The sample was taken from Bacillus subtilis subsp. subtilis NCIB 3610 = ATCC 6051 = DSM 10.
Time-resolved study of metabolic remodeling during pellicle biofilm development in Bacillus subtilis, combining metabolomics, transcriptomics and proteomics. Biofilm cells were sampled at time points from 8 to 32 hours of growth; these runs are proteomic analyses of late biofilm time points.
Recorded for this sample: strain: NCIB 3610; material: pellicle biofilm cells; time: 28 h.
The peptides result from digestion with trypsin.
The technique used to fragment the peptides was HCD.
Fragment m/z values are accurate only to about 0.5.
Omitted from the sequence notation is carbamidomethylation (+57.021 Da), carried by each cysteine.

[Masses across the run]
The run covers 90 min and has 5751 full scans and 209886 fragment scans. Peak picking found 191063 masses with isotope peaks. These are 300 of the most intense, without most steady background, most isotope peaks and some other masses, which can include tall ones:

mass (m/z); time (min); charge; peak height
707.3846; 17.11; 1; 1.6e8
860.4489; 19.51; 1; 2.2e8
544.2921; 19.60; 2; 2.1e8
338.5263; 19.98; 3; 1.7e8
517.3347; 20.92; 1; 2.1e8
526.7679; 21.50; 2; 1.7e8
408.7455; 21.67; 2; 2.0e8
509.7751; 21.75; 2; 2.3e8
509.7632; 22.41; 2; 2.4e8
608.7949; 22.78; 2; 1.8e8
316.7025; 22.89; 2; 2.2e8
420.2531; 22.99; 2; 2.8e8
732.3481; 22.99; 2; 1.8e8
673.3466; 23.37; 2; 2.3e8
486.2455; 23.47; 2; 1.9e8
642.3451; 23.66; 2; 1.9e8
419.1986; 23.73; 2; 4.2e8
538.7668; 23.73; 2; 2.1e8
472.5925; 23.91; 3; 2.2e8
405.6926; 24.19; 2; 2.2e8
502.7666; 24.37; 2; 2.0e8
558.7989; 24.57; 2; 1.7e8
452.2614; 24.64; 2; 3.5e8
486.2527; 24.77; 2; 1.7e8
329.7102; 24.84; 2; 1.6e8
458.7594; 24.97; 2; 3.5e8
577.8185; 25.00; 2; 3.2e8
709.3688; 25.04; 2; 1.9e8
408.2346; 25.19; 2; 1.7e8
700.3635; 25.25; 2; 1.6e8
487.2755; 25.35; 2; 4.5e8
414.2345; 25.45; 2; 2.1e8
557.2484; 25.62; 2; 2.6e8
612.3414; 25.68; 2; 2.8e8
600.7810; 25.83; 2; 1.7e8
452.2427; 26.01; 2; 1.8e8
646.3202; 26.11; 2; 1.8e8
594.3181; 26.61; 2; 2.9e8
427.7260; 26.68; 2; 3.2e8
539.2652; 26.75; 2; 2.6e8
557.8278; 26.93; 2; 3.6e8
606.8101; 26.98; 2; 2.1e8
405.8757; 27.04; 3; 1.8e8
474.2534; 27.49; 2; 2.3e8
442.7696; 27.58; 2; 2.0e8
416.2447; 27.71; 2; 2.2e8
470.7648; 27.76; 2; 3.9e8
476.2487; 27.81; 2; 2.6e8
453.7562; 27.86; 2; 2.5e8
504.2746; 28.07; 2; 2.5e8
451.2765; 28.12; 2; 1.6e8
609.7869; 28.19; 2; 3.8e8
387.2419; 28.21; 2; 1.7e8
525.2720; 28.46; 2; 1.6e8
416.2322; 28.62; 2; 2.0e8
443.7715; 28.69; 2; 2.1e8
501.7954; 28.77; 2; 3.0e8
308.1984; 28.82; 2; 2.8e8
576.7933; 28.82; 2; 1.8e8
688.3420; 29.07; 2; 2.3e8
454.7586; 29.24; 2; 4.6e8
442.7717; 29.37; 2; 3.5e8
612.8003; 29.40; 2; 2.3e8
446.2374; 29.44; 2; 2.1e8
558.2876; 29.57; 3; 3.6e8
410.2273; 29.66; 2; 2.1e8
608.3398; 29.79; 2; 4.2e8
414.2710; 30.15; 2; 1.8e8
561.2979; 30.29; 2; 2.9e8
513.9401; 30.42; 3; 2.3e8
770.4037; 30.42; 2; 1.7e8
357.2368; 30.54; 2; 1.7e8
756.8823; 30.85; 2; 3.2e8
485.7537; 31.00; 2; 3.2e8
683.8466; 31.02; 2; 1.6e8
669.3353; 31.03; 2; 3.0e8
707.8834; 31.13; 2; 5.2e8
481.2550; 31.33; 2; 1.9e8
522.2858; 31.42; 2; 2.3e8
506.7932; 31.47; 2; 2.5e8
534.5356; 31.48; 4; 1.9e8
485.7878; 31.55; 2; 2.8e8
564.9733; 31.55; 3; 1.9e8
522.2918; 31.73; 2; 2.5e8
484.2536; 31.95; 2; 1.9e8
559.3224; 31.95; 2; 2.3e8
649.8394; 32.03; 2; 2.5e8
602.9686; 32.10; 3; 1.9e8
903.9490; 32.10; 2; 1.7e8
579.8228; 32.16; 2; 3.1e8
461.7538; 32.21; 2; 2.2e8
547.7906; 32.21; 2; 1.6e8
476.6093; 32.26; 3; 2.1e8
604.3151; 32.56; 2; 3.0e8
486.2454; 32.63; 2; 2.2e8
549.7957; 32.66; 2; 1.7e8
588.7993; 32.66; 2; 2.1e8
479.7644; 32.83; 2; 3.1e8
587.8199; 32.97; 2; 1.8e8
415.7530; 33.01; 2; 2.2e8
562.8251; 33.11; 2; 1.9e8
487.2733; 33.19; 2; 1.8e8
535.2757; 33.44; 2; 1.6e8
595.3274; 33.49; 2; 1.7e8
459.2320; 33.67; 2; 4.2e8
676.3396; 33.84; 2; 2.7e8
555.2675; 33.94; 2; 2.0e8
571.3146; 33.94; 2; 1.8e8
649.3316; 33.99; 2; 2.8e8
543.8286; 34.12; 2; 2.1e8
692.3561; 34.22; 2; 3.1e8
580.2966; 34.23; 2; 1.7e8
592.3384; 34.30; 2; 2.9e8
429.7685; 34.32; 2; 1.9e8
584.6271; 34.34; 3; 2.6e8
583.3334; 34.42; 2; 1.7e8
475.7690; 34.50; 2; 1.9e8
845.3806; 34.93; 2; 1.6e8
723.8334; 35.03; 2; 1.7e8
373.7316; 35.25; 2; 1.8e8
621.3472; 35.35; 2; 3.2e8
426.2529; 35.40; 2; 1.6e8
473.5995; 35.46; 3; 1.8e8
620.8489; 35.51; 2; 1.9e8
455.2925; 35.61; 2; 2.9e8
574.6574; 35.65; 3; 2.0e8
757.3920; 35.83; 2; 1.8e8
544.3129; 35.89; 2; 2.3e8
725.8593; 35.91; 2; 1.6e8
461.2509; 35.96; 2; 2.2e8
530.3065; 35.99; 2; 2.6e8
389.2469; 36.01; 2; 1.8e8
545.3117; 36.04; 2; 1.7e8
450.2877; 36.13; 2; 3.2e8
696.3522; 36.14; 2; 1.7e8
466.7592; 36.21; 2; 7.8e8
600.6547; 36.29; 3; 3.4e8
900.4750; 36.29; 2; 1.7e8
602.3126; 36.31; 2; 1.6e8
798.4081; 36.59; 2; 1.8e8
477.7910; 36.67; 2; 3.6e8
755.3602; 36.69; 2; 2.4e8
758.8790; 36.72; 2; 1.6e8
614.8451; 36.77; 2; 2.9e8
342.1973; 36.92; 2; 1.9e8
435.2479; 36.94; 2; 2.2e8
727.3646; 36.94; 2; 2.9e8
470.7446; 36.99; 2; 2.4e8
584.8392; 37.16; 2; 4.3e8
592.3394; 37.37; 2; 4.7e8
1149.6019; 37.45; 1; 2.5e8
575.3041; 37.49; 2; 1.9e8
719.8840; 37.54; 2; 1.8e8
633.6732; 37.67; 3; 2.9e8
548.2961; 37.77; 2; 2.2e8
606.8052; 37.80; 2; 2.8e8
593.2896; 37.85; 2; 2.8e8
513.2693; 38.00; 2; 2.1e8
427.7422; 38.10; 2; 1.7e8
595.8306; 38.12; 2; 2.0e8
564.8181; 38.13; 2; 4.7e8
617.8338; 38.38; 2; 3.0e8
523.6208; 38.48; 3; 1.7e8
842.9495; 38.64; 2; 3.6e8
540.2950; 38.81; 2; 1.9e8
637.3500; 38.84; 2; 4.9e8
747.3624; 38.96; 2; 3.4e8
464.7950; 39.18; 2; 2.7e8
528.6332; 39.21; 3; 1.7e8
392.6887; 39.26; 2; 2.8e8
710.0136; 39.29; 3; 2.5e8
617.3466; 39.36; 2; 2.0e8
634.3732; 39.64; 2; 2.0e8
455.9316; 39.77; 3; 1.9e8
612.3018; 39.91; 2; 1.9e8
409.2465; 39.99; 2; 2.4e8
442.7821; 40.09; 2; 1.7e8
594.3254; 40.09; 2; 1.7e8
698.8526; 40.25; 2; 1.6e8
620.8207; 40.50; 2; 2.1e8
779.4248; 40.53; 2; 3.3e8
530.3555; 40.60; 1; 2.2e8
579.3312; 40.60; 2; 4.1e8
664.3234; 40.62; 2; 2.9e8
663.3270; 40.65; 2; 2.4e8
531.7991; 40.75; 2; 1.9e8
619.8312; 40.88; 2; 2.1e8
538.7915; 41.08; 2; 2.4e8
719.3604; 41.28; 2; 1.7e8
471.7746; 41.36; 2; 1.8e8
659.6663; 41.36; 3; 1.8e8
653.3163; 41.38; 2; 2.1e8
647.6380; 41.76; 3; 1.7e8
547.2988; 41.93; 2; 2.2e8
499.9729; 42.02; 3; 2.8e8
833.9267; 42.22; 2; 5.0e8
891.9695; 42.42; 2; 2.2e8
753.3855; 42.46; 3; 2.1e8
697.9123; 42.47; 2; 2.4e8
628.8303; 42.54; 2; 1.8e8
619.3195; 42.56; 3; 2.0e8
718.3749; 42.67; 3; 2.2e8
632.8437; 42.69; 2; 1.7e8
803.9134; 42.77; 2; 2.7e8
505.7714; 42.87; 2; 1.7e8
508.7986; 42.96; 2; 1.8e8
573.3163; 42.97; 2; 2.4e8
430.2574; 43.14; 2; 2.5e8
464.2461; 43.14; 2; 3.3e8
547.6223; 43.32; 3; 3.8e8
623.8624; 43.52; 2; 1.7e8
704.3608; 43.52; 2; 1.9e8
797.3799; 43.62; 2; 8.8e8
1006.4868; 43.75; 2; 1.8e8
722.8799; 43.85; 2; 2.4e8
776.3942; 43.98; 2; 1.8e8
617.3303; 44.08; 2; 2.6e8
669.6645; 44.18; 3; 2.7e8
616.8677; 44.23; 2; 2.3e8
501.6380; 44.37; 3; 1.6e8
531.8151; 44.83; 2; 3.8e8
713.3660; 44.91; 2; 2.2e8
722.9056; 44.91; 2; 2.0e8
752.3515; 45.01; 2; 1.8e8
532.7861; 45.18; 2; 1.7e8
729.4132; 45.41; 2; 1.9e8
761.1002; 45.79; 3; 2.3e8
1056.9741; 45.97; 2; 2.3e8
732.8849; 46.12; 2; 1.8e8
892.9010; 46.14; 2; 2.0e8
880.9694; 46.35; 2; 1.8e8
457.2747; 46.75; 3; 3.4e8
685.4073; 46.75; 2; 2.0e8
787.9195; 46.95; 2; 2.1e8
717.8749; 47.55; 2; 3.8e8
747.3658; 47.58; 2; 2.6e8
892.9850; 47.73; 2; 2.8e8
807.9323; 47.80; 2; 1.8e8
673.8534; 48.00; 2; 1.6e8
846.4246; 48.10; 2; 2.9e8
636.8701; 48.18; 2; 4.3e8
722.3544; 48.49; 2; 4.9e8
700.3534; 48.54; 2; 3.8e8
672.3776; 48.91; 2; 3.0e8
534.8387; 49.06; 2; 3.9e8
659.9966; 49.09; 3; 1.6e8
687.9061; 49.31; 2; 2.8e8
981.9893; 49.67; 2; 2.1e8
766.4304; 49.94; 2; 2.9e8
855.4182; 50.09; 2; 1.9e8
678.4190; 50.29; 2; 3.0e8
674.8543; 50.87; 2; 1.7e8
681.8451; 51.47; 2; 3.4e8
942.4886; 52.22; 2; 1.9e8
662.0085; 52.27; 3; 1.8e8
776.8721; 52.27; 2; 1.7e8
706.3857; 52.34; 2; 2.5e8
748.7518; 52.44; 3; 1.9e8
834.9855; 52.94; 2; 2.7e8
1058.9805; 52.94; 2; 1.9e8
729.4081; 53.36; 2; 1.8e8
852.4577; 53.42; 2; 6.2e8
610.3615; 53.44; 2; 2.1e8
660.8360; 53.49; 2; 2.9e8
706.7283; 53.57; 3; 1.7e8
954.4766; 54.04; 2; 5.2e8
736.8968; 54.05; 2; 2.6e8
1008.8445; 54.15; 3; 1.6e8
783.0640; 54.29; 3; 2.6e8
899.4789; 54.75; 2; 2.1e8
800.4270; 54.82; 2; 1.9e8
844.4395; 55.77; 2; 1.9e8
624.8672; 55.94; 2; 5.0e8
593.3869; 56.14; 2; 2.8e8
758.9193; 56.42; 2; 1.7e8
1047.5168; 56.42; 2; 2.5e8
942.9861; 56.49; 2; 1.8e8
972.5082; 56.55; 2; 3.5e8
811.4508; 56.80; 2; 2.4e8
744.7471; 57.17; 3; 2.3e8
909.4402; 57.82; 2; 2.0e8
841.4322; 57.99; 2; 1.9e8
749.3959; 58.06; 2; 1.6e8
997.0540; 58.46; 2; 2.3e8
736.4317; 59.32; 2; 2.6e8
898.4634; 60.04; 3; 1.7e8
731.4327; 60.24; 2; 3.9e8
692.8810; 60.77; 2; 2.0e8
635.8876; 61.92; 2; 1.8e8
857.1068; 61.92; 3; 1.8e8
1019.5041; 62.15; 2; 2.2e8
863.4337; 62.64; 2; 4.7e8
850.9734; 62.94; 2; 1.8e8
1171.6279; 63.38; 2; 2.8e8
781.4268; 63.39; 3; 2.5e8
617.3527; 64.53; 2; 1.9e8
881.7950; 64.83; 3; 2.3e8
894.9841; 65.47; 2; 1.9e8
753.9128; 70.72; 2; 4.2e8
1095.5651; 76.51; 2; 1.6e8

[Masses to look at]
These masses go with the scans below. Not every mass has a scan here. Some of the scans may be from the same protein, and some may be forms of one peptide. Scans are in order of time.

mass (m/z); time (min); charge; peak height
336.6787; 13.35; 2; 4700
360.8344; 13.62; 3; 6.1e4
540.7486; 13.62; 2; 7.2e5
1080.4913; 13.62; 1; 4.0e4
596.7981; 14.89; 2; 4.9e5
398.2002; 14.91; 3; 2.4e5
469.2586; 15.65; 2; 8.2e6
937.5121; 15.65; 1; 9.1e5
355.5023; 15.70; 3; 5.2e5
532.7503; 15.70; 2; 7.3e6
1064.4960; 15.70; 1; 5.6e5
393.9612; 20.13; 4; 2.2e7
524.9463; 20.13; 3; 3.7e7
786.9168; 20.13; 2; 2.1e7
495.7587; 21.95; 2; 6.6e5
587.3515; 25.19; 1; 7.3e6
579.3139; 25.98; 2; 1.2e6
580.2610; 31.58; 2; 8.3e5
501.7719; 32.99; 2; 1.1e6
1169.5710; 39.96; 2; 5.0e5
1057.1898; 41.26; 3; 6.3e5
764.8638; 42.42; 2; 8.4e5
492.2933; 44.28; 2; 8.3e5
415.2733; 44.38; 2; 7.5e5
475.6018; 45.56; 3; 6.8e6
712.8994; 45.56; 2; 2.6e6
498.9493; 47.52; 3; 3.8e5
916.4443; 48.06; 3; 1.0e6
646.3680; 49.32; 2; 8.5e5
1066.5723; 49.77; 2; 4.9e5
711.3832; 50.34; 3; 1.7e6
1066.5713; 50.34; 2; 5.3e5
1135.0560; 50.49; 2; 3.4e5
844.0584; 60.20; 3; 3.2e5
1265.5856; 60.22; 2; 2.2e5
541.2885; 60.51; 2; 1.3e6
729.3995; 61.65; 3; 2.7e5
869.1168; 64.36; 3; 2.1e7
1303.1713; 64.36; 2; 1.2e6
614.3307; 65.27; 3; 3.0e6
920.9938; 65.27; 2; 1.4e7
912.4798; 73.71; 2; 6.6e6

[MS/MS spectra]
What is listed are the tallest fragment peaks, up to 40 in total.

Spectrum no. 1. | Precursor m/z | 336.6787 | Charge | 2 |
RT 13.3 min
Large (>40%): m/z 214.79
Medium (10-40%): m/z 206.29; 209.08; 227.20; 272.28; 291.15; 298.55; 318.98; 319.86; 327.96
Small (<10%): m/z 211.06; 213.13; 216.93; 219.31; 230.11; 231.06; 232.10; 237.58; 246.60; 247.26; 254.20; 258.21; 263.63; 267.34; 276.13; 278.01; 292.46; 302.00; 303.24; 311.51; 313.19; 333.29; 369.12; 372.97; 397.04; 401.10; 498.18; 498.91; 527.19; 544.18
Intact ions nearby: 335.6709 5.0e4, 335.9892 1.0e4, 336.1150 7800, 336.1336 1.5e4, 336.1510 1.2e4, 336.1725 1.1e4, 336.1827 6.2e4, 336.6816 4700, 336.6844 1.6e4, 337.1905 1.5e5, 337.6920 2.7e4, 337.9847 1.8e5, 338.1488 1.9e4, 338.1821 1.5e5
Peak assignments: none
Peptide: unknown

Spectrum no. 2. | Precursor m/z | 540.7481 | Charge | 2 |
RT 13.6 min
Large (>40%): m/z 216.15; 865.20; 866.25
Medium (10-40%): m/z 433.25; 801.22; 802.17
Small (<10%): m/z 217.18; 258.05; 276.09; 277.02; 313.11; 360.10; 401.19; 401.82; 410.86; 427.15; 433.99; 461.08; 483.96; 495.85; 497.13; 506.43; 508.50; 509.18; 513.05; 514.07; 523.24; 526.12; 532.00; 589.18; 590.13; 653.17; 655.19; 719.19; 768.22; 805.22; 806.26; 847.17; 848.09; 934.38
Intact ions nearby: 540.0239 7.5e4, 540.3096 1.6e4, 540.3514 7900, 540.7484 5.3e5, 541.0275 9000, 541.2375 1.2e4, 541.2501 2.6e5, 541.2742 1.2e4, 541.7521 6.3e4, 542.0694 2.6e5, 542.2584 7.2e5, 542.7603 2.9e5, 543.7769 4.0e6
Peak assignments: b2 = 216.15; y2-H2O = 258.05; y2 = 276.09; b3 = 313.11; y7 2+ = 433.25; y8 2+ = 497.13; y5 = 653.17; y6 = 768.22; b7 = 805.22; y7-H2O = 847.17; y7-H2O M+1 = 848.09; y7 = 865.20; y7 M+1 = 866.25; b8 = 934.38
Peptide: SKPDM(ox)TEEK (firm, 99%)
From: Putative NAD(P)H nitroreductase YfhC (yfhC, O31571)

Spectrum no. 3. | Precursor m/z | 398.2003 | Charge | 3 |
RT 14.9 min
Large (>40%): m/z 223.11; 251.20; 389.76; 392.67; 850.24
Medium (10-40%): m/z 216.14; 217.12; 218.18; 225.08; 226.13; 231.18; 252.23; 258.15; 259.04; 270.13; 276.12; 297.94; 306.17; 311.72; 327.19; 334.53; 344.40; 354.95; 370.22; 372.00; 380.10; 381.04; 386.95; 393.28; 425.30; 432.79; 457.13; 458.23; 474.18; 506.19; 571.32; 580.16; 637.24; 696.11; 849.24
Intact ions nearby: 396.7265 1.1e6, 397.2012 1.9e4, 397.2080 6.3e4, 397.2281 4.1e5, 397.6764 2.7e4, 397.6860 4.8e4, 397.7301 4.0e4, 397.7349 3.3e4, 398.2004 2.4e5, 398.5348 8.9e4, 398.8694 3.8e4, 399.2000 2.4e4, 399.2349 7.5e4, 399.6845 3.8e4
Peak assignments: b2 = 216.14; y2 = 276.12; b3-NH3 = 327.19; b6 2+ or b3 = 344.40; y7 2+ = 425.30; y4 = 506.19; y5 = 637.24; y7 = 849.24
Peptide: KSKPDMTEEK (firm, 98%)
From: Putative NAD(P)H nitroreductase YfhC (yfhC, O31571)

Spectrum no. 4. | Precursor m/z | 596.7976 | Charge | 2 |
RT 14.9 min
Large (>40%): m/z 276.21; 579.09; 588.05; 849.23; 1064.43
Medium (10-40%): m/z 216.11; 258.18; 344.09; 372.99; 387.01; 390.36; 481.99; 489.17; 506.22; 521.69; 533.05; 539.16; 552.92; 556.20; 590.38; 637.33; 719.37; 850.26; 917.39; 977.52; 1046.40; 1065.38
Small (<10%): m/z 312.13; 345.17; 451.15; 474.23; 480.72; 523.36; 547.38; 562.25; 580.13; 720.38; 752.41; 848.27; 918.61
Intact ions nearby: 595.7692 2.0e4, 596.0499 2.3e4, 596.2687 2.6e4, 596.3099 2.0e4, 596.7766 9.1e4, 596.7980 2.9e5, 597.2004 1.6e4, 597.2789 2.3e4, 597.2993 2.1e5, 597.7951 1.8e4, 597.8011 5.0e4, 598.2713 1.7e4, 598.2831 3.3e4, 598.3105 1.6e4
The same neutral mass as scan 3, at another charge and at about the same time. Shared peaks include that scan's b2, y2, y4, y5 and y7.
Peak assignments: b2 = 216.11; y2-H2O = 258.18; y2 = 276.21; b3 = 344.09; y4-NH3 or y8 2+ = 489.17; y4 = 506.22; y9 2+ = 533.05; b5-NH3 = 539.16; b5 = 556.20; precursor-H2O 2+ = 588.05; y5 = 637.33; y6 = 752.41; y7 = 849.23; y7 M+1 = 850.26; b8 = 917.39; y8 = 977.52; b9 = 1046.40; y9 = 1064.43; y9 M+1 = 1065.38
Peptide: KSKPDMTEEK (firm, 99%)
From: Putative NAD(P)H nitroreductase YfhC (yfhC, O31571)

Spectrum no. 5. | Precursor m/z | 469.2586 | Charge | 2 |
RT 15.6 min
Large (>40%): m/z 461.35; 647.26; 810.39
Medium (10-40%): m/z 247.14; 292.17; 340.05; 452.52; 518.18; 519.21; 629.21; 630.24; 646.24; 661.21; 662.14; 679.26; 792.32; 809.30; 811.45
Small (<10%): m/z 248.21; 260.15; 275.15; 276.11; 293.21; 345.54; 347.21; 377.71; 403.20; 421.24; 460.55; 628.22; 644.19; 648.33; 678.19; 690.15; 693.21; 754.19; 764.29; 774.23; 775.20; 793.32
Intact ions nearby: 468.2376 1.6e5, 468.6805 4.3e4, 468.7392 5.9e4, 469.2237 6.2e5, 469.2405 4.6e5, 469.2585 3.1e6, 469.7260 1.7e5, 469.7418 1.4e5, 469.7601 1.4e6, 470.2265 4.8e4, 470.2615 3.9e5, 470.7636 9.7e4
Peak assignments: b2-NH3 = 275.15; b2 = 292.17; precursor-H2O 2+ = 460.55; y4 = 461.35; y6-H2O = 628.22; y6-NH3 = 629.21; b6-H2O = 644.19; y6 = 646.24
Peptide: YKANKGEK (good, 95%)
From: Small, acid-soluble spore protein N (sspN, Q7WY69)

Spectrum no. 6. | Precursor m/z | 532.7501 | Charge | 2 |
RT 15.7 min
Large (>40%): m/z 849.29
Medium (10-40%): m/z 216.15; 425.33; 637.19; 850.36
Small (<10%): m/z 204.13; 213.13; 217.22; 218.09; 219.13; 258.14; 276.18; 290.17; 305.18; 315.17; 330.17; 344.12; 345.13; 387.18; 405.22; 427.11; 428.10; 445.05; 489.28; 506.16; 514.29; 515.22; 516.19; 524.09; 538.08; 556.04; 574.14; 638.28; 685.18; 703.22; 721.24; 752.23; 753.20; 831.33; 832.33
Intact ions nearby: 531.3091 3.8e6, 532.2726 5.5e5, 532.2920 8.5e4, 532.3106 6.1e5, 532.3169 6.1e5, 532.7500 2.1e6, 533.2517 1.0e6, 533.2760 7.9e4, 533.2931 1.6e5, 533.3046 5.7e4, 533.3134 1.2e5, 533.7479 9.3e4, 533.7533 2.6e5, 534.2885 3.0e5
Against scan 2, this peptide measures about 16.00 Da lighter. Shared peaks include scan 2's b2 and y2. Shifted by that mass, divided by the ion's charge: scan 2's y5 to 637.19, y6 to 752.23, y7 to 849.29, y7 2+ to 425.33, y8 2+ to 489.28.
Peak assignments: b2 = 216.15; y2-H2O = 258.14; y2 = 276.18; y3-H2O = 387.18; y3 = 405.22; y7 2+ = 425.33; y8 2+ = 489.28; y4 = 506.16; y5 = 637.19; y5 M+1 = 638.28; y6 = 752.23; y6 M+1 = 753.20; y7-H2O = 831.33; y7 = 849.29; y7 M+1 = 850.36
Peptide: SKPDMTEEK (firm, 99%)
From: Putative NAD(P)H nitroreductase YfhC (yfhC, O31571)

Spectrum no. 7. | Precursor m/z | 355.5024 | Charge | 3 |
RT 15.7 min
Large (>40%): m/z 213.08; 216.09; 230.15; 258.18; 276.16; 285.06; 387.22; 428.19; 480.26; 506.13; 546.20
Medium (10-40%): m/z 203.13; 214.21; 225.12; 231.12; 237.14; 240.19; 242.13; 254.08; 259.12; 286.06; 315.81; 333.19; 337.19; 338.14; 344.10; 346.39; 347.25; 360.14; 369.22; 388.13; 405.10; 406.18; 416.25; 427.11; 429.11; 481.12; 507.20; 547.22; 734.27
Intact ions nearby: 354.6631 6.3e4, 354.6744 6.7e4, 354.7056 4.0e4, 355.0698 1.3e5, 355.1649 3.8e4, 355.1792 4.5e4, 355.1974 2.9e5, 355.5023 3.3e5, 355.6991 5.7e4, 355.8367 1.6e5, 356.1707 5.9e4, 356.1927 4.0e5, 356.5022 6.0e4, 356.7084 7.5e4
The same neutral mass as scan 6, in a different charge state and at about the same time. The peaks in common include scan 6's b2, y2, y3 and y4.
Peak assignments: y3 2+ = 203.13; b2 = 216.09; y4 2+ = 254.08; y2 = 276.16; y3 = 405.10; b4 = 428.19; b4 M+1 = 429.11; y4 = 506.13; y4 M+1 = 507.20; y6-H2O = 734.27
Peptide: SKPDMTEEK (good, 95%)
From: Putative NAD(P)H nitroreductase YfhC (yfhC, O31571)

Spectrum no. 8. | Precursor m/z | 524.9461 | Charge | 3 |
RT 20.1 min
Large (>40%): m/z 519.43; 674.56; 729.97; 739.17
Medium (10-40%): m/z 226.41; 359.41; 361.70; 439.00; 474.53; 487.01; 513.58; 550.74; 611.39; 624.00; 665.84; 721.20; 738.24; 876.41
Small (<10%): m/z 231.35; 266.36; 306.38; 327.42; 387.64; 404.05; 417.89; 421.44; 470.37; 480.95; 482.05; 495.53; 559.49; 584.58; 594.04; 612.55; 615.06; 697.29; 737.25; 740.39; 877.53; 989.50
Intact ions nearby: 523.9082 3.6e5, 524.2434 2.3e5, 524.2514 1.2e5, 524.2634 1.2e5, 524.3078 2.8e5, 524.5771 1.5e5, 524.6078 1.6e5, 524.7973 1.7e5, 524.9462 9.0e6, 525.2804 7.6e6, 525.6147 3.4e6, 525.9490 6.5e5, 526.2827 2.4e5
Peak assignments: b2 = 226.41; y5 2+ = 306.38; b3 = 327.42; b7 2+ = 417.89; y7 2+ = 439.00; y4 = 474.53; y8 2+ = 495.53; precursor-H2O 3+ = 519.43; b9 2+ or y9-H2O 2+ = 550.74; y9 2+ = 559.49; b10 2+ = 594.04; y5 = 611.39; y5 M+1 = 612.55; y10-H2O 2+ = 615.06; y10 2+ = 624.00; y11 2+ = 674.56; b6 = 697.29; y7 = 876.41; y7 M+1 = 877.53; y8 = 989.50
Peptide: PQTEQIHQHSVLR (firm, 99%)
From: Putative NAD(P)H nitroreductase YfhC (yfhC, O31571)

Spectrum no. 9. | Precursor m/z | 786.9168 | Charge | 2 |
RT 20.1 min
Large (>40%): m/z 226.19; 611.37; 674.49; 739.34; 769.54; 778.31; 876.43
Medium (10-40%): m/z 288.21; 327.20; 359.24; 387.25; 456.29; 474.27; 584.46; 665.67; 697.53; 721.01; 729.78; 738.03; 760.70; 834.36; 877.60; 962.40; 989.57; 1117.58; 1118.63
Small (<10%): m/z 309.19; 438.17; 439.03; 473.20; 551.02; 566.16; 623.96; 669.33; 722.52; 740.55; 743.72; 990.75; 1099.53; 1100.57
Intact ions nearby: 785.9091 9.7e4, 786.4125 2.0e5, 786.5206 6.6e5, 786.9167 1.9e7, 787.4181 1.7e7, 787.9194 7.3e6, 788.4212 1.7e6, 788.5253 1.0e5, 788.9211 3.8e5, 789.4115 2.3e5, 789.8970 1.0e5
Same neutral mass as scan 8, in a different charge state and at about the same time. Recurring here: that scan's b3, b6, y4, y5, y7, y8, y10 2+ and y11 2+.
Peak assignments: b2 = 226.19; y2 = 288.21; b3-H2O = 309.19; b3 = 327.20; y3 = 387.25; b4-H2O = 438.17; y7 2+ or b4-NH3 = 439.03; b4 = 456.29; y4 = 474.27; b5-H2O = 566.16; b5 = 584.46; y5 = 611.37; y10 2+ = 623.96; a6 = 669.33; y11 2+ = 674.49; b6 = 697.53; y6-NH3 = 722.52; y6 = 739.34; precursor-H2O 2+ = 778.31; b7 = 834.36; y7 = 876.43; y7 M+1 = 877.60; b8 = 962.40; y8 = 989.57; y8 M+1 = 990.75; y9 = 1117.58; y9 M+1 = 1118.63
Peptide: PQTEQIHQHSVLR (firm, 99%)
From: Putative NAD(P)H nitroreductase YfhC (yfhC, O31571)

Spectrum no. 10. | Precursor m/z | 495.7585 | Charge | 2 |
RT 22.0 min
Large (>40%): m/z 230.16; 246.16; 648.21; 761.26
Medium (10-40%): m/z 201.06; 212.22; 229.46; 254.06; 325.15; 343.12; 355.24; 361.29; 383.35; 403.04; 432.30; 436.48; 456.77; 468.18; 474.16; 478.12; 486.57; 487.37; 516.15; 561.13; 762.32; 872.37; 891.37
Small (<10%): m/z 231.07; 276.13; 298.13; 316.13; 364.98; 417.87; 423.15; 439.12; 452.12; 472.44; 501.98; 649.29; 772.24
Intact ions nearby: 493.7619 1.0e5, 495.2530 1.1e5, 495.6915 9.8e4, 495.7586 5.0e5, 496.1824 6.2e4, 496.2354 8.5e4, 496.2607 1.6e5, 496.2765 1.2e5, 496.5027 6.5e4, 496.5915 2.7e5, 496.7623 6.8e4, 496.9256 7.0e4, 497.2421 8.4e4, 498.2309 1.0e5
Peak assignments: b2 = 230.16; y2 = 246.16; b3-H2O = 325.15; b3 = 343.12; y3 = 361.29; precursor-H2O 2+ = 486.57; y5 = 561.13; y6 = 648.21; y6 M+1 = 649.29; y7 = 761.26; y7 M+1 = 762.32; y8-NH3 = 872.37
Peptide: TQLSAEDVK (firm, 99%)
From: Surfactin synthase subunit 3 (srfAC, Q08787)

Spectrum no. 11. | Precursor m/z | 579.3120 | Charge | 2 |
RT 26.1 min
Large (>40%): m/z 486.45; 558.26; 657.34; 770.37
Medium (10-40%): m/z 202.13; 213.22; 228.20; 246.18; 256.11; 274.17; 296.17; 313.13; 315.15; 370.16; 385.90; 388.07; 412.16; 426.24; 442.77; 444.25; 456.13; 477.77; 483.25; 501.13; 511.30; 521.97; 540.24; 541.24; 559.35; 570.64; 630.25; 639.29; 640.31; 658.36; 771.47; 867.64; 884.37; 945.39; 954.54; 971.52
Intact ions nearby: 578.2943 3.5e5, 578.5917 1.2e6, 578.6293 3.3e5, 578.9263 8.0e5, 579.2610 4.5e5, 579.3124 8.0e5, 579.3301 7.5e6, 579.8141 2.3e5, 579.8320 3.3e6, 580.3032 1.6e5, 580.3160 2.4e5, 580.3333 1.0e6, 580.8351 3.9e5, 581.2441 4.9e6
Peak assignments: b2 = 213.22; y2-H2O = 256.11; y2 = 274.17; y3-H2O = 313.13; precursor-H2O 2+ = 570.64; y6 = 630.25; b9 = 884.37; y9 = 945.39
Peptide: IVESVPSDGVR (good, 90%)
From: Uncharacterized protein YycO (yycO, Q45607)

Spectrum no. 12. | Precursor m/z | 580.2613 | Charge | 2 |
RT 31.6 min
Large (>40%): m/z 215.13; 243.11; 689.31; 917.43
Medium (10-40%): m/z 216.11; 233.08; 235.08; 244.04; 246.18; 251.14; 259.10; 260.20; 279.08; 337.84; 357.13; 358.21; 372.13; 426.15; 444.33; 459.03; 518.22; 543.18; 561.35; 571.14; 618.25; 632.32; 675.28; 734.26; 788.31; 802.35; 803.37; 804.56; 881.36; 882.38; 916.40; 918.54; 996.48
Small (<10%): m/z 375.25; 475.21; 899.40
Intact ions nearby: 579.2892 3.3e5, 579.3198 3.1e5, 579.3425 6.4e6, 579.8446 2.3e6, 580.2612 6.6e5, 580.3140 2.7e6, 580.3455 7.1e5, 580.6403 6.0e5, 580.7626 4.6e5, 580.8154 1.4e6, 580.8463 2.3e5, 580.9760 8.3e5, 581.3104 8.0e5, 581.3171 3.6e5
Peak assignments: y2-NH3 = 243.11; a2 = 251.14; y2 = 260.20; b2 = 279.08; b3 = 426.15; y4 = 518.22; precursor-H2O 2+ = 571.14; y6 = 734.26; y7 = 881.36; y7 M+1 = 882.38; y8 = 996.48
Peptide: YDFSEEEIK (firm, 99%)
From: Uncharacterized protein (zpdP, S5DQA5)

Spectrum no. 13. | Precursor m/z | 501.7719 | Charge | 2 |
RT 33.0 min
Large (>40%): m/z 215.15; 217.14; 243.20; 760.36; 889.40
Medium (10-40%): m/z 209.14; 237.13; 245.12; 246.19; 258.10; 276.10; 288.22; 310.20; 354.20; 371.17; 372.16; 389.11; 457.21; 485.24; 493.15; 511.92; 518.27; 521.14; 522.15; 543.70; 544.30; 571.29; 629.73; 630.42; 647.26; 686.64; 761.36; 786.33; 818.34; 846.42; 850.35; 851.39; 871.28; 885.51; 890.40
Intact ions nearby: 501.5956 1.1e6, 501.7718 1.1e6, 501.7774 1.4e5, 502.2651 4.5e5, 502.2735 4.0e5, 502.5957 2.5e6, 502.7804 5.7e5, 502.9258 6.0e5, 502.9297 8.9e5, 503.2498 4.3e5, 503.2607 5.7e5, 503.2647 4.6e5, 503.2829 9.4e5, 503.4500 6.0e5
Peak assignments: a2 = 215.15; b2 = 243.20; y2-H2O = 258.10; y2 = 276.10; y3-H2O = 371.17; y3-NH3 or y6-H2O 2+ = 372.16; y3 = 389.11; a4 = 457.21; b4 = 485.24; y4 = 518.27; y5 = 647.26; y6 = 760.36; y6 M+1 = 761.36; y7 = 889.40; y7 M+1 = 890.40
Peptide: IELEEIEK (firm, 99%)
From: Surfactin synthase subunit 3 (srfAC, Q08787)

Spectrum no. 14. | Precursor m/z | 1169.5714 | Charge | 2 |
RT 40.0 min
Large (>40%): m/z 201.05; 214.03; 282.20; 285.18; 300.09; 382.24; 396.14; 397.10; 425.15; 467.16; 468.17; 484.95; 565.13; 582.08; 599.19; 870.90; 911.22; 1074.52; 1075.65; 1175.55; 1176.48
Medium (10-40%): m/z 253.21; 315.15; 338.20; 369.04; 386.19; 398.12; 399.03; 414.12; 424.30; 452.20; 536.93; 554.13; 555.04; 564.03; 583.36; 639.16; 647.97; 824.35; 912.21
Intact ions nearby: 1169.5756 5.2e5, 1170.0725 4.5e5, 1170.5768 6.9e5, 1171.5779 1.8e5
Peak assignments: b2 = 201.05; b3 = 300.09; y2 = 338.20; a4 = 386.19; b4-H2O = 396.14; b4 = 414.12; y3 = 425.15; b5-H2O = 467.16; b6 = 599.19; y5 = 639.16; y7 = 824.35; y16 2+ = 870.90; y9 = 1074.52; y9 M+1 = 1075.65; y10 = 1175.55
Peptide: EAVNANPDAPALTYSGQTLSYR (firm, 99%)
From: Surfactin synthase subunit 3 (srfAC, Q08787)

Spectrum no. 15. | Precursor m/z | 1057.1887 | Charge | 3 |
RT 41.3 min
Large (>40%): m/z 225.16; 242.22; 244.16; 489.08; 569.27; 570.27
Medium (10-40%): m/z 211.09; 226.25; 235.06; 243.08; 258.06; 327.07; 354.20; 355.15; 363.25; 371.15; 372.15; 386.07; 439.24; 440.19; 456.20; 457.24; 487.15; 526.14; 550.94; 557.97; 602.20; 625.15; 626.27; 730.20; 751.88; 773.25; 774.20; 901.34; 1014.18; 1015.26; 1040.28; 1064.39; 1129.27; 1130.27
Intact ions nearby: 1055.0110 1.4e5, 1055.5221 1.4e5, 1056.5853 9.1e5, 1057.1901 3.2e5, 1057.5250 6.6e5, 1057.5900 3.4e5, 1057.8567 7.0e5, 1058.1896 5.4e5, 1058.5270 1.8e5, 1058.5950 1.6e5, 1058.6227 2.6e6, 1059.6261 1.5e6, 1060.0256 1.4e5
Peak assignments: b2 = 242.22; y2 = 244.16; y3-H2O or b3-NH3 = 354.20; y3-NH3 = 355.15; b3 = 371.15; y4 = 487.15; b5-NH3 = 569.27; y13 2+ = 751.88; y7 = 773.25; y7 M+1 = 774.20; y8 = 901.34; y18 2+ = 1064.39
Peptide: LQEQSLQSEPHQYVPLYDIQSQADQPK (firm, 99%)
From: Surfactin synthase subunit 3 (srfAC, Q08787)

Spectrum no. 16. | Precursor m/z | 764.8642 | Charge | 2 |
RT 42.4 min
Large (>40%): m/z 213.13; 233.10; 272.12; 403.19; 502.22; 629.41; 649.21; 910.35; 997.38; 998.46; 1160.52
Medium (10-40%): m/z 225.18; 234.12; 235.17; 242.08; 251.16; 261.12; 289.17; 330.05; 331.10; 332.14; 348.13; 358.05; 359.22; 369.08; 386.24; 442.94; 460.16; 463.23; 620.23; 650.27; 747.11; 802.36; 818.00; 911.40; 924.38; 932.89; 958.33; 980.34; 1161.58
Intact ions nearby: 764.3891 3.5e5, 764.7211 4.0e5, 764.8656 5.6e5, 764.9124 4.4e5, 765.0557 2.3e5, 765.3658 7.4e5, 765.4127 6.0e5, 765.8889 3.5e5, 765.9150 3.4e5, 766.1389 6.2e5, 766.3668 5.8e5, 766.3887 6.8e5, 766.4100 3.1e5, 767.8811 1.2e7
Peak assignments: b3 = 272.12; y2 = 289.17; b4 = 369.08; y3 = 403.19; y4 = 502.22; y10-H2O 2+ = 620.23; y10 2+ = 629.41; y5 = 649.21; y5 M+1 = 650.27; y7 = 910.35; y7 M+1 = 911.40; y8-NH3 = 980.34; y8 = 997.38; y8 M+1 = 998.46; y9 = 1160.52; y9 M+1 = 1161.58
Peptide: VGDPYSFNFVNNR (firm, 99%)
From: Uncharacterized protein YycO (yycO, Q45607)

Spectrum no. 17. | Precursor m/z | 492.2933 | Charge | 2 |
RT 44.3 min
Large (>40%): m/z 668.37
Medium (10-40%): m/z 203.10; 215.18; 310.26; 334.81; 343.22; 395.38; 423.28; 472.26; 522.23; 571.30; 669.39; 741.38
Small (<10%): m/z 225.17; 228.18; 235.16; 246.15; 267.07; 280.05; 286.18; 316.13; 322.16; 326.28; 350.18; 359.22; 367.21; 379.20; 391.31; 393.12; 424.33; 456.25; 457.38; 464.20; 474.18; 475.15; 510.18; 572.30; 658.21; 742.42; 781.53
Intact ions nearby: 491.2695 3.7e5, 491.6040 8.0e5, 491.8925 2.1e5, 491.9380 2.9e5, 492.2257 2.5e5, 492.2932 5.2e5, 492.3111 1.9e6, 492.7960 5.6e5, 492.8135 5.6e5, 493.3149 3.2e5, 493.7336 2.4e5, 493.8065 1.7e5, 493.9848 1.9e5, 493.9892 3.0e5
Peak assignments: a2 = 215.18; b2-H2O = 225.17; y2-H2O = 228.18; y2 = 246.15; y5 2+ = 286.18; y3 = 343.22; y4 = 456.25; b5-H2O = 510.18; y5 = 571.30; y5 M+1 = 572.30; y7 = 741.38; y7 M+1 = 742.42
Peptide: ELGIDLPVK (good, 90%)
From: Surfactin synthase subunit 3 (srfAC, Q08787)

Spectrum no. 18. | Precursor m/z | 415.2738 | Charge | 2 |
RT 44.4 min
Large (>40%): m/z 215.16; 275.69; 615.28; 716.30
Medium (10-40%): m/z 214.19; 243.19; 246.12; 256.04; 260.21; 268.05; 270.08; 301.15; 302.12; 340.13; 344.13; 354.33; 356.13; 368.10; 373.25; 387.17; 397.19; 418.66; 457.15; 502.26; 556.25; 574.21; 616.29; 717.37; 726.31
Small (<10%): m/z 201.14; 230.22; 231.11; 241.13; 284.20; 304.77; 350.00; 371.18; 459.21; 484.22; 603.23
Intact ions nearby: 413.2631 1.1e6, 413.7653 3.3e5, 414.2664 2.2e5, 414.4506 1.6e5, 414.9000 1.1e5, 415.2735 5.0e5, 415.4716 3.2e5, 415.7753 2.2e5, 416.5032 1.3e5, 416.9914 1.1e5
Peak assignments: b2 = 215.16; y2 = 260.21; y3 = 373.25; b4 = 457.15; y4-H2O = 484.22; y4 = 502.26; y5 = 615.28; y5 M+1 = 616.29; y6 = 716.30; y6 M+1 = 717.37
Peptide: LTIELLK (firm, 99%)
From: Uncharacterized protein (zpdP, S5DQA5)

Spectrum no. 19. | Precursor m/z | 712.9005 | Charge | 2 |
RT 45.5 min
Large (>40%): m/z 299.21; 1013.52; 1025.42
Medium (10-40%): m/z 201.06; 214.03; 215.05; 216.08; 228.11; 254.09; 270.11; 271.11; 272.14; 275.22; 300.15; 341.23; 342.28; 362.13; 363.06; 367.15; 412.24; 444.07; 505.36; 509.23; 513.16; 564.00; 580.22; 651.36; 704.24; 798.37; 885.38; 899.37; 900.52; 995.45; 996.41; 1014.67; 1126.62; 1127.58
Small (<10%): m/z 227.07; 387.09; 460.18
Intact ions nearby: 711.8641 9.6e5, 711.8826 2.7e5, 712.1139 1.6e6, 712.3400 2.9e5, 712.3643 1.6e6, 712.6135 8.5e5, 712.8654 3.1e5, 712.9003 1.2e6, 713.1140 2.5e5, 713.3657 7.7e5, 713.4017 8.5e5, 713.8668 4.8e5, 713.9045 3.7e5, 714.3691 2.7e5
Peak assignments: y2 = 275.22; b3 = 299.21; y3 = 362.13; b4 = 412.24; y4 or b5-NH3 = 509.23; y10 2+ = 564.00; y5 = 580.22; y6 = 651.36; y7 = 798.37; y8 or b9-NH3 = 899.37; y9-H2O = 995.45; y9-NH3 = 996.41; y9 = 1013.52; y9 M+1 = 1014.67; y10 = 1126.62; y10 M+1 = 1127.58
Peptide: ANLINTFAAFSKK (firm, 99%)
From: Putative NAD(P)H nitroreductase YfhC (yfhC, O31571)

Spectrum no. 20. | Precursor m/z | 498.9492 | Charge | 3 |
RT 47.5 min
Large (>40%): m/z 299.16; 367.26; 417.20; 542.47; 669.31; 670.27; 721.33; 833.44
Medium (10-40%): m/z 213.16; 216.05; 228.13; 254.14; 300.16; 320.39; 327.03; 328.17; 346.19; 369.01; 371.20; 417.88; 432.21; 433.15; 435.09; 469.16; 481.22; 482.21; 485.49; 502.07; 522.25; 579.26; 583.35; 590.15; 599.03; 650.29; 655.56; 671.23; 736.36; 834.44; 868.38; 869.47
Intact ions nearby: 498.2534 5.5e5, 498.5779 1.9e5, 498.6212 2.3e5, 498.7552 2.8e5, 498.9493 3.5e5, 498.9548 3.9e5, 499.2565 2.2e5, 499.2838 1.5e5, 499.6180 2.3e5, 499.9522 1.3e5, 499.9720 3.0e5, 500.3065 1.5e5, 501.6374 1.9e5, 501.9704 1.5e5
Peak assignments: b3 = 299.16; y3 = 432.21; y7 2+ = 435.09; y8 2+ = 485.49; y9 2+ = 542.47; y4 = 579.26; y10 2+ = 599.03; y5 = 650.29; y11 2+ = 655.56; y6 = 721.33; y7 = 868.38; y7 M+1 = 869.47
Peptide: ANLINTFAAFSK(but)K (tentative, 45%); or ANLINTFAAFSKK(but) (speculative, 5%)
The peaks do not settle the modification site.
From: Putative NAD(P)H nitroreductase YfhC (yfhC, O31571), if the peptide is right

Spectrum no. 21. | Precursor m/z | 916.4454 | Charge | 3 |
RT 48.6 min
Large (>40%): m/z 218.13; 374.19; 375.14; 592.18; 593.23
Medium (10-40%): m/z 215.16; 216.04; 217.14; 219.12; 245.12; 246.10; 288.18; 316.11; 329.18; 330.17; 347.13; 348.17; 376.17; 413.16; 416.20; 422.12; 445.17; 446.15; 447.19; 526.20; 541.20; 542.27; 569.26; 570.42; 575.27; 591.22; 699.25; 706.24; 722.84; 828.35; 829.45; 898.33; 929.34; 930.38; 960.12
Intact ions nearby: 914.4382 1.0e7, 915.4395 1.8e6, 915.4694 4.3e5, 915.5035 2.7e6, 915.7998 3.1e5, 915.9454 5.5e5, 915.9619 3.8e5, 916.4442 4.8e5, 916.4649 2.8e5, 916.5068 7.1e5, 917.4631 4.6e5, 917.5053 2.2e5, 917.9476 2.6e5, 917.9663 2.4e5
Peak assignments: b3 = 330.17; y8 2+ or b8 2+ = 416.20; y4 = 446.15; y4 M+1 = 447.19
Peptide: TVESDVEALMNVNRDNEALNSEAVK (tentative, 60%)
From: Surfactin synthase subunit 3 (srfAC, Q08787), if the peptide is right

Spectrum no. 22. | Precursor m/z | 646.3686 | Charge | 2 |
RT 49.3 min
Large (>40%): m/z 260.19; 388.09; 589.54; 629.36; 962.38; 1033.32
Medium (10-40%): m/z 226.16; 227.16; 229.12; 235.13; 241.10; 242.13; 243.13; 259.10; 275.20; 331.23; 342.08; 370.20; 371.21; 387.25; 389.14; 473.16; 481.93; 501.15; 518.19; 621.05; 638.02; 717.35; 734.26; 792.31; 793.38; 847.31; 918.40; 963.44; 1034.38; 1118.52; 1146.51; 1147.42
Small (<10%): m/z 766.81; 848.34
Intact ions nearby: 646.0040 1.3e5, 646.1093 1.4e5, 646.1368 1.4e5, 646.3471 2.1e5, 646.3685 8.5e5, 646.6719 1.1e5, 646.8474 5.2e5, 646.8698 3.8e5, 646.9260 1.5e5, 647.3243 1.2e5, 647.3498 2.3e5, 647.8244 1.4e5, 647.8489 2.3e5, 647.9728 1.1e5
Peak assignments: y2-NH3 = 243.13; y2 = 260.19; b4 = 387.25; y9 2+ or b5-H2O = 481.93; y11 2+ = 589.54; y7 = 792.31; y9 = 962.38; y9 M+1 = 963.44
Peptide: LSEGITFNGLLK (good, 90%)
From: Surfactin synthase subunit 3 (srfAC, Q08787)

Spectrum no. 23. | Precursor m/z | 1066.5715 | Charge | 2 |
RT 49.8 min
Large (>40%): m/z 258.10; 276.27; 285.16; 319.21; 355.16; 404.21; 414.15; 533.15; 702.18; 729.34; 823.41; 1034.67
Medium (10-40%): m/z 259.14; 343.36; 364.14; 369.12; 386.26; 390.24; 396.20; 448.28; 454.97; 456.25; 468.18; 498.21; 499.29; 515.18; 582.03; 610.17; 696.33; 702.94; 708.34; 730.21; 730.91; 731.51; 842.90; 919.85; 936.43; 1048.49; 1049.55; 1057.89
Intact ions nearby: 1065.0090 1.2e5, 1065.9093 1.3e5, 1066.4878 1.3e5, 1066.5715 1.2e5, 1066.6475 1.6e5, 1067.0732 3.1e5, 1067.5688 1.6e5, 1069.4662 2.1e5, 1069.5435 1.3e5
Peak assignments: b2-H2O = 258.10; b2 = 276.27; y3 = 319.21; b3-H2O = 386.26; b3 = 404.21; y4 = 448.28; b4-H2O = 515.18; b4 = 533.15; y6 = 708.34; b6 = 729.34; b6 M+1 = 730.21; y7 = 823.41; b15 2+ = 842.90; y8 = 936.43; y9 = 1049.55
Peptide: FKQEPVPSAVILDM(ox)LETAK (firm, 99%)
From: Putative NAD(P)H nitroreductase YfhC (yfhC, O31571)

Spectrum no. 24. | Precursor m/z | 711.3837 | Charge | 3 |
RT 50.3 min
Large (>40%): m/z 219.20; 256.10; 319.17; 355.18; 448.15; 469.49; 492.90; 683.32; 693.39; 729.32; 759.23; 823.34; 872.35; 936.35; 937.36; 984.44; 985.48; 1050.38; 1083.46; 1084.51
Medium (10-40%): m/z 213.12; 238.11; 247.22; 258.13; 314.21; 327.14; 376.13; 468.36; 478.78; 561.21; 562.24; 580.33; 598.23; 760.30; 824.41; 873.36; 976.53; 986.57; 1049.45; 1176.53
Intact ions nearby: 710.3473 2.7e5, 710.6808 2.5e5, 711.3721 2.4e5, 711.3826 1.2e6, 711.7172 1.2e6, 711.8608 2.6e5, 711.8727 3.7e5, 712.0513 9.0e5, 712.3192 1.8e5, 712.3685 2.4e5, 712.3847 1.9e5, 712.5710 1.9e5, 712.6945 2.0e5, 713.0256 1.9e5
Same neutral mass as scan 23, in a different charge state. Shared peaks include that scan's b6, y3, y4, y7, y8 and y9.
Peak assignments: b2-H2O = 258.13; y3 = 319.17; a3 = 376.13; y4 = 448.15; b9 2+ = 492.90; y5 = 561.21; b6 = 729.32; y7 = 823.34; y7 M+1 = 824.41; y8 = 936.35; y8 M+1 = 937.36; b9 = 984.44; y9 = 1049.45; b10 = 1083.46
Peptide: FKQEPVPSAVILDM(ox)LETAK (firm, 99%)
From: Putative NAD(P)H nitroreductase YfhC (yfhC, O31571)

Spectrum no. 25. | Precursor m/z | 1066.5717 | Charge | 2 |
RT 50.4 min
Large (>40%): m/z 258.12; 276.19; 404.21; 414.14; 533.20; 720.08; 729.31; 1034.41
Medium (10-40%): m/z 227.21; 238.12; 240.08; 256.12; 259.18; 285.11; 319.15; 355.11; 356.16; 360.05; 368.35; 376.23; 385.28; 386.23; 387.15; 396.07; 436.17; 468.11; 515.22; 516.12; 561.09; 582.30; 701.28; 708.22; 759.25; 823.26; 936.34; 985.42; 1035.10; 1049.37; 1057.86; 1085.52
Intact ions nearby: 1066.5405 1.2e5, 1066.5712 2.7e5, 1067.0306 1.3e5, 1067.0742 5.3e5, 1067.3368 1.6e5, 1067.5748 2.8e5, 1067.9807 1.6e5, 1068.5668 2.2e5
Same precursor as scan 23. Recurring here: that scan's b3, b4, b6, y3, y6, y7, y8 and y9.
Peak assignments: b2-H2O = 258.12; b2 = 276.19; y3 = 319.15; a3 = 376.23; b3-H2O = 386.23; b3 = 404.21; b4-H2O = 515.22; b4 = 533.20; y5 = 561.09; a6 = 701.28; y6 = 708.22; b6 = 729.31; y7 = 823.26; y8 = 936.34; y9 = 1049.37; precursor-H2O 2+ = 1057.86
Peptide: FKQEPVPSAVILDM(ox)LETAK (firm, 99%)
From: Putative NAD(P)H nitroreductase YfhC (yfhC, O31571)

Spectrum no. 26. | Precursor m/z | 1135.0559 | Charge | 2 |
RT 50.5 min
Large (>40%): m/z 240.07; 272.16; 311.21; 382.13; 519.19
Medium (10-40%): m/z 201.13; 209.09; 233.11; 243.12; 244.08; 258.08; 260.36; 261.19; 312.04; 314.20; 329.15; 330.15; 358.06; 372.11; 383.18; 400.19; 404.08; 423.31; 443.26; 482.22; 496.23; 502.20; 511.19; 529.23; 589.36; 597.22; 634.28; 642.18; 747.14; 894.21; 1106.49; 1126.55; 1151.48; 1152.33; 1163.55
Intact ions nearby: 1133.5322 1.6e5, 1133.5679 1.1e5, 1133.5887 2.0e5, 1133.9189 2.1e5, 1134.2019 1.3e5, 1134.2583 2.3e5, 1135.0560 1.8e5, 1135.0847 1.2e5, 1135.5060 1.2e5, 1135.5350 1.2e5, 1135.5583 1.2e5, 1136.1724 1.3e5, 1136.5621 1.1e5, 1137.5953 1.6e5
Peak assignments: b2-H2O = 240.07; b2 = 258.08; b3 = 329.15; a4 = 372.11; b4-H2O = 382.13; b4 = 400.19; y3 = 404.08; y4-NH3 = 502.20; b5-H2O = 511.19; y4 = 519.19; b5 = 529.23; y5 = 634.28; b6 = 642.18
Peptide: EQAAELPYTGTTLFIDDQTR (firm, 99%)
From: Surfactin synthase subunit 3 (srfAC, Q08787)

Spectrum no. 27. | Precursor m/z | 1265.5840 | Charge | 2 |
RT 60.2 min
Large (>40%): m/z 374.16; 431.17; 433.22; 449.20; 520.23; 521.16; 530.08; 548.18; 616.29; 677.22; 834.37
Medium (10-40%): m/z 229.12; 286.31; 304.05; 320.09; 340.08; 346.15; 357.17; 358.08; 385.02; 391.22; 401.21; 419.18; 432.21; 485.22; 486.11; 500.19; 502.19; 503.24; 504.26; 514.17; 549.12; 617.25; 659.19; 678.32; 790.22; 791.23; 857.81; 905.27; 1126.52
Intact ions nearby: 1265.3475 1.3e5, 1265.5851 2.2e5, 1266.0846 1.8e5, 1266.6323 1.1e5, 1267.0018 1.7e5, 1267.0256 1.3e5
Peak assignments: y3-NH3 = 357.17; y3 = 374.16; b4-H2O = 431.17; b4-H2O M+1 = 432.21; b4 = 449.20; y4-H2O = 485.22; y4 = 503.24; a5 = 520.23; b5-H2O = 530.08; b5 = 548.18; b5 M+1 = 549.12; y5 = 616.29; y5 M+1 = 617.25; b6-H2O = 659.19; b6 = 677.22; b6 M+1 = 678.32; b7 = 790.22; y7 = 834.37; b8 = 905.27; y9 = 1126.52
Peptide: EDFGVEIDPSSIDYESMLENIK (firm, 99%)
From: Uncharacterized protein (zpdP, S5DQA5)

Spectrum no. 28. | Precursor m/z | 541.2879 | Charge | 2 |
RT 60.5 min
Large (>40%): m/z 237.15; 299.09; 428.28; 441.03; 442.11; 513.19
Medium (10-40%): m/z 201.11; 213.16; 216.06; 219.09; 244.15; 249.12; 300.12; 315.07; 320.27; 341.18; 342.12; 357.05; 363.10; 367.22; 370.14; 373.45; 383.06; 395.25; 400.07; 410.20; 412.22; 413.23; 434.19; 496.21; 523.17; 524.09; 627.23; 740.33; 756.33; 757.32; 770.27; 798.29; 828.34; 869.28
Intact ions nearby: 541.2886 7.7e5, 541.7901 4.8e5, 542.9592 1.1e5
Peak assignments: y2-H2O = 219.09; y2 = 237.15; b3 = 299.09; b4-NH3 = 395.25; b4 = 412.22; b6 = 627.23; b7-H2O = 756.33; b8-NH3 = 828.34
Peptide: ANLINTFAAF (tentative, 45%)
From: Putative NAD(P)H nitroreductase YfhC (yfhC, O31571), if the peptide is right

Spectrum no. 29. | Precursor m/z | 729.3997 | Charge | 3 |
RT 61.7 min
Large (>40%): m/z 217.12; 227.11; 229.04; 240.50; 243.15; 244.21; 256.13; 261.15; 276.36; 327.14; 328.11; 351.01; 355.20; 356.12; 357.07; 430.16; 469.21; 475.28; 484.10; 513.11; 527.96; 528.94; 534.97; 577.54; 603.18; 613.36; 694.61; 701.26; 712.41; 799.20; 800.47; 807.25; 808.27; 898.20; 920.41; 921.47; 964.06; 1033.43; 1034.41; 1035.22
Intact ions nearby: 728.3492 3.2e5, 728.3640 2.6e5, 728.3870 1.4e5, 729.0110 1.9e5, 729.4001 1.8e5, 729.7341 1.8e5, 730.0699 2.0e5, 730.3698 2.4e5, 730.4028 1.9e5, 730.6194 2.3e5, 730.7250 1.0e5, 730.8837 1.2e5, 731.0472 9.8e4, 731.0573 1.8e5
Peak assignments: b9 2+ = 527.96; b10 2+ = 577.54; b4 = 603.18; y13 2+ = 694.61; b6 = 799.20; y7 = 807.25; y8 = 920.41; y8 M+1 = 921.47; y9 = 1033.43; y9 M+1 = 1034.41
Peptide: FK(but)QEPVPSAVILDMLETAK (speculative, 30%)
From: Putative NAD(P)H nitroreductase YfhC (yfhC, O31571), if the peptide is right

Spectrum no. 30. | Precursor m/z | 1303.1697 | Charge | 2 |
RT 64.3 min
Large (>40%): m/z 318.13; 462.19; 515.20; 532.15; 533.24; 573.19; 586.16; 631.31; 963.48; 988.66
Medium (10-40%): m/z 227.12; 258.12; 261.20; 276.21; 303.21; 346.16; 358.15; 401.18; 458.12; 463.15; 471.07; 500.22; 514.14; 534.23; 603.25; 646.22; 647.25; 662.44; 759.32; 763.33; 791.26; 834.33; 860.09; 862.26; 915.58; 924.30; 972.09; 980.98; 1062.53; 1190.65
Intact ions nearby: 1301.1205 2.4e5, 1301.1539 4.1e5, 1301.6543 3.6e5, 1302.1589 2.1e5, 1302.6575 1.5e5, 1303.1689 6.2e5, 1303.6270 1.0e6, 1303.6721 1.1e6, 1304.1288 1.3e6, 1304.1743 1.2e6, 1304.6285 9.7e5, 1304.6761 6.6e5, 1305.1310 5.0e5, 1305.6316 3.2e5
Peak assignments: y2-H2O = 258.12; y2 = 276.21; b4 = 458.12; y3 = 462.19; y3 M+1 = 463.15; b5 = 573.19; y5 = 646.22; y5 M+1 = 647.25; y6 = 759.32; a7 = 763.33; b7 = 791.26; a8 = 834.33; b16 2+ = 860.09; b8 = 862.26; b9 = 963.48
Peptide: ARDDDFAATSSLIQNLQLLAWEK (firm, 99%)
From: Putative NAD(P)H nitroreductase YfhC (yfhC, O31571)

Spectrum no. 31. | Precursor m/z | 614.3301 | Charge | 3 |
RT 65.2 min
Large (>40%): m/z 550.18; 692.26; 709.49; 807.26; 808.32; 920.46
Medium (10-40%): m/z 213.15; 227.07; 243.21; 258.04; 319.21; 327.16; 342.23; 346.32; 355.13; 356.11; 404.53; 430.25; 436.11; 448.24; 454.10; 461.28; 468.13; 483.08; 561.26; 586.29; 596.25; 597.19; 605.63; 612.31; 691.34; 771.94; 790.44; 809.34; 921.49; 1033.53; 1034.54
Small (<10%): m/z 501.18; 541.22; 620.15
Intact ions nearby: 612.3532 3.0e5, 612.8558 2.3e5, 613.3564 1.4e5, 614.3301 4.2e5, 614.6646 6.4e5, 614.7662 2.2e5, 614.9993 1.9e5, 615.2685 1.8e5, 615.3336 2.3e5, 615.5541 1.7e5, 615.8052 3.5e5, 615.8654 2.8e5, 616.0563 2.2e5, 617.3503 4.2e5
Relative to scan 24, this peptide measures about 291.16 Da lighter. The peaks in common include scan 24's y3, y4 and y5.
Peak assignments: b2 = 258.04; y3 = 319.21; a3 = 327.16; b3 = 355.13; y4-H2O = 430.25; b4-H2O = 436.11; y4 = 448.24; b4 = 454.10; y5 = 561.26; b7-H2O = 691.34; y6 = 692.26; b7 = 709.49; y7-NH3 or b8-H2O = 790.44; y7 = 807.26; b8 = 808.32; b8 M+1 = 809.34; y8 = 920.46; y9 = 1033.53
Peptide: QEPVPSAVILDMLETAK (firm, 99%)
From: Putative NAD(P)H nitroreductase YfhC (yfhC, O31571)

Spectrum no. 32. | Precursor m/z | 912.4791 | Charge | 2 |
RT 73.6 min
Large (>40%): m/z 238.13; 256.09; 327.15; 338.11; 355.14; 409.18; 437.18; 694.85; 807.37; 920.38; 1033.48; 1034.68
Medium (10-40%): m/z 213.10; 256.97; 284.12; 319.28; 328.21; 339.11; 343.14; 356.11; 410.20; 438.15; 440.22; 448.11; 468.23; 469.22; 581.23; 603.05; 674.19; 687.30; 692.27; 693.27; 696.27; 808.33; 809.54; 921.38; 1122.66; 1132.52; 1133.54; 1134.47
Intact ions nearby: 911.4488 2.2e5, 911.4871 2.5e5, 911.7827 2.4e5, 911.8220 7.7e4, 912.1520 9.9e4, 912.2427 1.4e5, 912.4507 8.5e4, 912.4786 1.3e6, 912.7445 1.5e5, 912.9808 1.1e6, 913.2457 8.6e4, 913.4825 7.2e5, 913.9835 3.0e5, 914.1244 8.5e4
Relative to scan 31, this peptide measures about 17.02 Da lighter. The peaks in common include that scan's y3, y4, y7, y8 and y9. Moved by the same mass: scan 31's b3 to 338.11, b4 to 437.18.
Peak assignments: a2 = 213.10; y3 = 319.28; b3 = 338.11; a4 = 409.18; b4 = 437.18; y4 = 448.11; b7-H2O = 674.19; b7 or y6 = 692.27; y13 2+ = 694.85; y7 = 807.37; y7 M+1 = 808.33; y8 = 920.38; y9 = 1033.48; y10 or b11 = 1132.52
Peptide: (pyro)-QEPVPSAVILDMLETAK (firm, 99%)
From: Putative NAD(P)H nitroreductase YfhC (yfhC, O31571)

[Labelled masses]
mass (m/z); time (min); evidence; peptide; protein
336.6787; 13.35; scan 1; unknown; -
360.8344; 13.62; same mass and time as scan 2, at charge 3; SKPDM(ox)TEEK; yfhC
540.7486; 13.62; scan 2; SKPDM(ox)TEEK; yfhC
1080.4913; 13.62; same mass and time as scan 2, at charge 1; SKPDM(ox)TEEK; yfhC
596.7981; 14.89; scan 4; KSKPDMTEEK; yfhC
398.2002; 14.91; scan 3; KSKPDMTEEK; yfhC
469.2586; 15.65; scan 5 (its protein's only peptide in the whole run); YKANKGEK; sspN (rests on one peptide)
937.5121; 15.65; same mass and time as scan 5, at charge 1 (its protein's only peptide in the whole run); YKANKGEK; sspN (rests on one peptide)
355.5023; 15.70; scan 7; SKPDMTEEK; yfhC
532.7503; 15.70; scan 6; SKPDMTEEK; yfhC
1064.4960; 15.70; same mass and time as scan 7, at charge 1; SKPDMTEEK; yfhC
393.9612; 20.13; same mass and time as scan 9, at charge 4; PQTEQIHQHSVLR; yfhC
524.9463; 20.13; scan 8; PQTEQIHQHSVLR; yfhC
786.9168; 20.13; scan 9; PQTEQIHQHSVLR; yfhC
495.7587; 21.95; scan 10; TQLSAEDVK; srfAC
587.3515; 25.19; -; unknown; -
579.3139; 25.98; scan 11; IVESVPSDGVR; yycO
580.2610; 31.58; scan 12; YDFSEEEIK; zpdP
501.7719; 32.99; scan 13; IELEEIEK; srfAC
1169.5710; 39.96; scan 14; EAVNANPDAPALTYSGQTLSYR; srfAC
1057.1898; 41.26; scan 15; LQEQSLQSEPHQYVPLYDIQSQADQPK; srfAC
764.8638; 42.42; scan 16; VGDPYSFNFVNNR; yycO
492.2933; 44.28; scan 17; ELGIDLPVK; srfAC
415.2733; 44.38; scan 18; LTIELLK; zpdP
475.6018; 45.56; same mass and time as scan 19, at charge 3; ANLINTFAAFSKK; yfhC
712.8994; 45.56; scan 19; ANLINTFAAFSKK; yfhC
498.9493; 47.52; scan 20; ANLINTFAAFSK(but)K (only a guess); yfhC, if the peptide is right
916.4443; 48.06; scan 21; TVESDVEALMNVNRDNEALNSEAVK (uncertain); srfAC, if the peptide is right
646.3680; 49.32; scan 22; LSEGITFNGLLK; srfAC
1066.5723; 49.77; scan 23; FKQEPVPSAVILDM(ox)LETAK; yfhC
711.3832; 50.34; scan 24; FKQEPVPSAVILDM(ox)LETAK; yfhC
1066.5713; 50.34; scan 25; FKQEPVPSAVILDM(ox)LETAK; yfhC
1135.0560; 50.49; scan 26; EQAAELPYTGTTLFIDDQTR; srfAC
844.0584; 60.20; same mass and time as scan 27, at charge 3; EDFGVEIDPSSIDYESMLENIK; zpdP
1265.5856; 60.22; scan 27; EDFGVEIDPSSIDYESMLENIK; zpdP
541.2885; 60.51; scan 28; ANLINTFAAF (only a guess); yfhC, if the peptide is right
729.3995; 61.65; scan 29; FK(but)QEPVPSAVILDMLETAK (only a guess); yfhC, if the peptide is right
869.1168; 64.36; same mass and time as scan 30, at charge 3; ARDDDFAATSSLIQNLQLLAWEK; yfhC
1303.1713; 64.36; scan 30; ARDDDFAATSSLIQNLQLLAWEK; yfhC
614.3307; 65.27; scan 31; QEPVPSAVILDMLETAK; yfhC
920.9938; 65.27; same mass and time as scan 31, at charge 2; QEPVPSAVILDMLETAK; yfhC
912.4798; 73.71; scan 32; (pyro)-QEPVPSAVILDMLETAK; yfhC

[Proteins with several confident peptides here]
- Scans 2, 3, 4, 6, 7, 8, 9, 19, 23, 24, 25, 30, 31 and 32: 7 peptides of Putative NAD(P)H nitroreductase YfhC (yfhC, O31571). These scans cover residues 2-14, 26-44, 67-88 and 115-137 of its 194 residues. Scans 20, 28 and 29 may belong here too.
- Scans 10, 13, 14, 15, 17, 22 and 26: 7 peptides of Surfactin synthase subunit 3 (srfAC, Q08787). These scans cover residues 308-319, 321-347, 472-493, 573-592, 871-878, 911-919 and 1016-1024 of its 1275 residues. Scan 21 may belong here too.
- Scans 11 and 16: 2 peptides of Uncharacterized protein YycO (yycO, Q45607). These scans cover residues 135-145 and 181-193 of its 245 residues.
- Scans 12, 18 and 27: 3 peptides of Uncharacterized protein (zpdP, S5DQA5). These scans cover residues 4-10 and 22-52 of its 71 residues.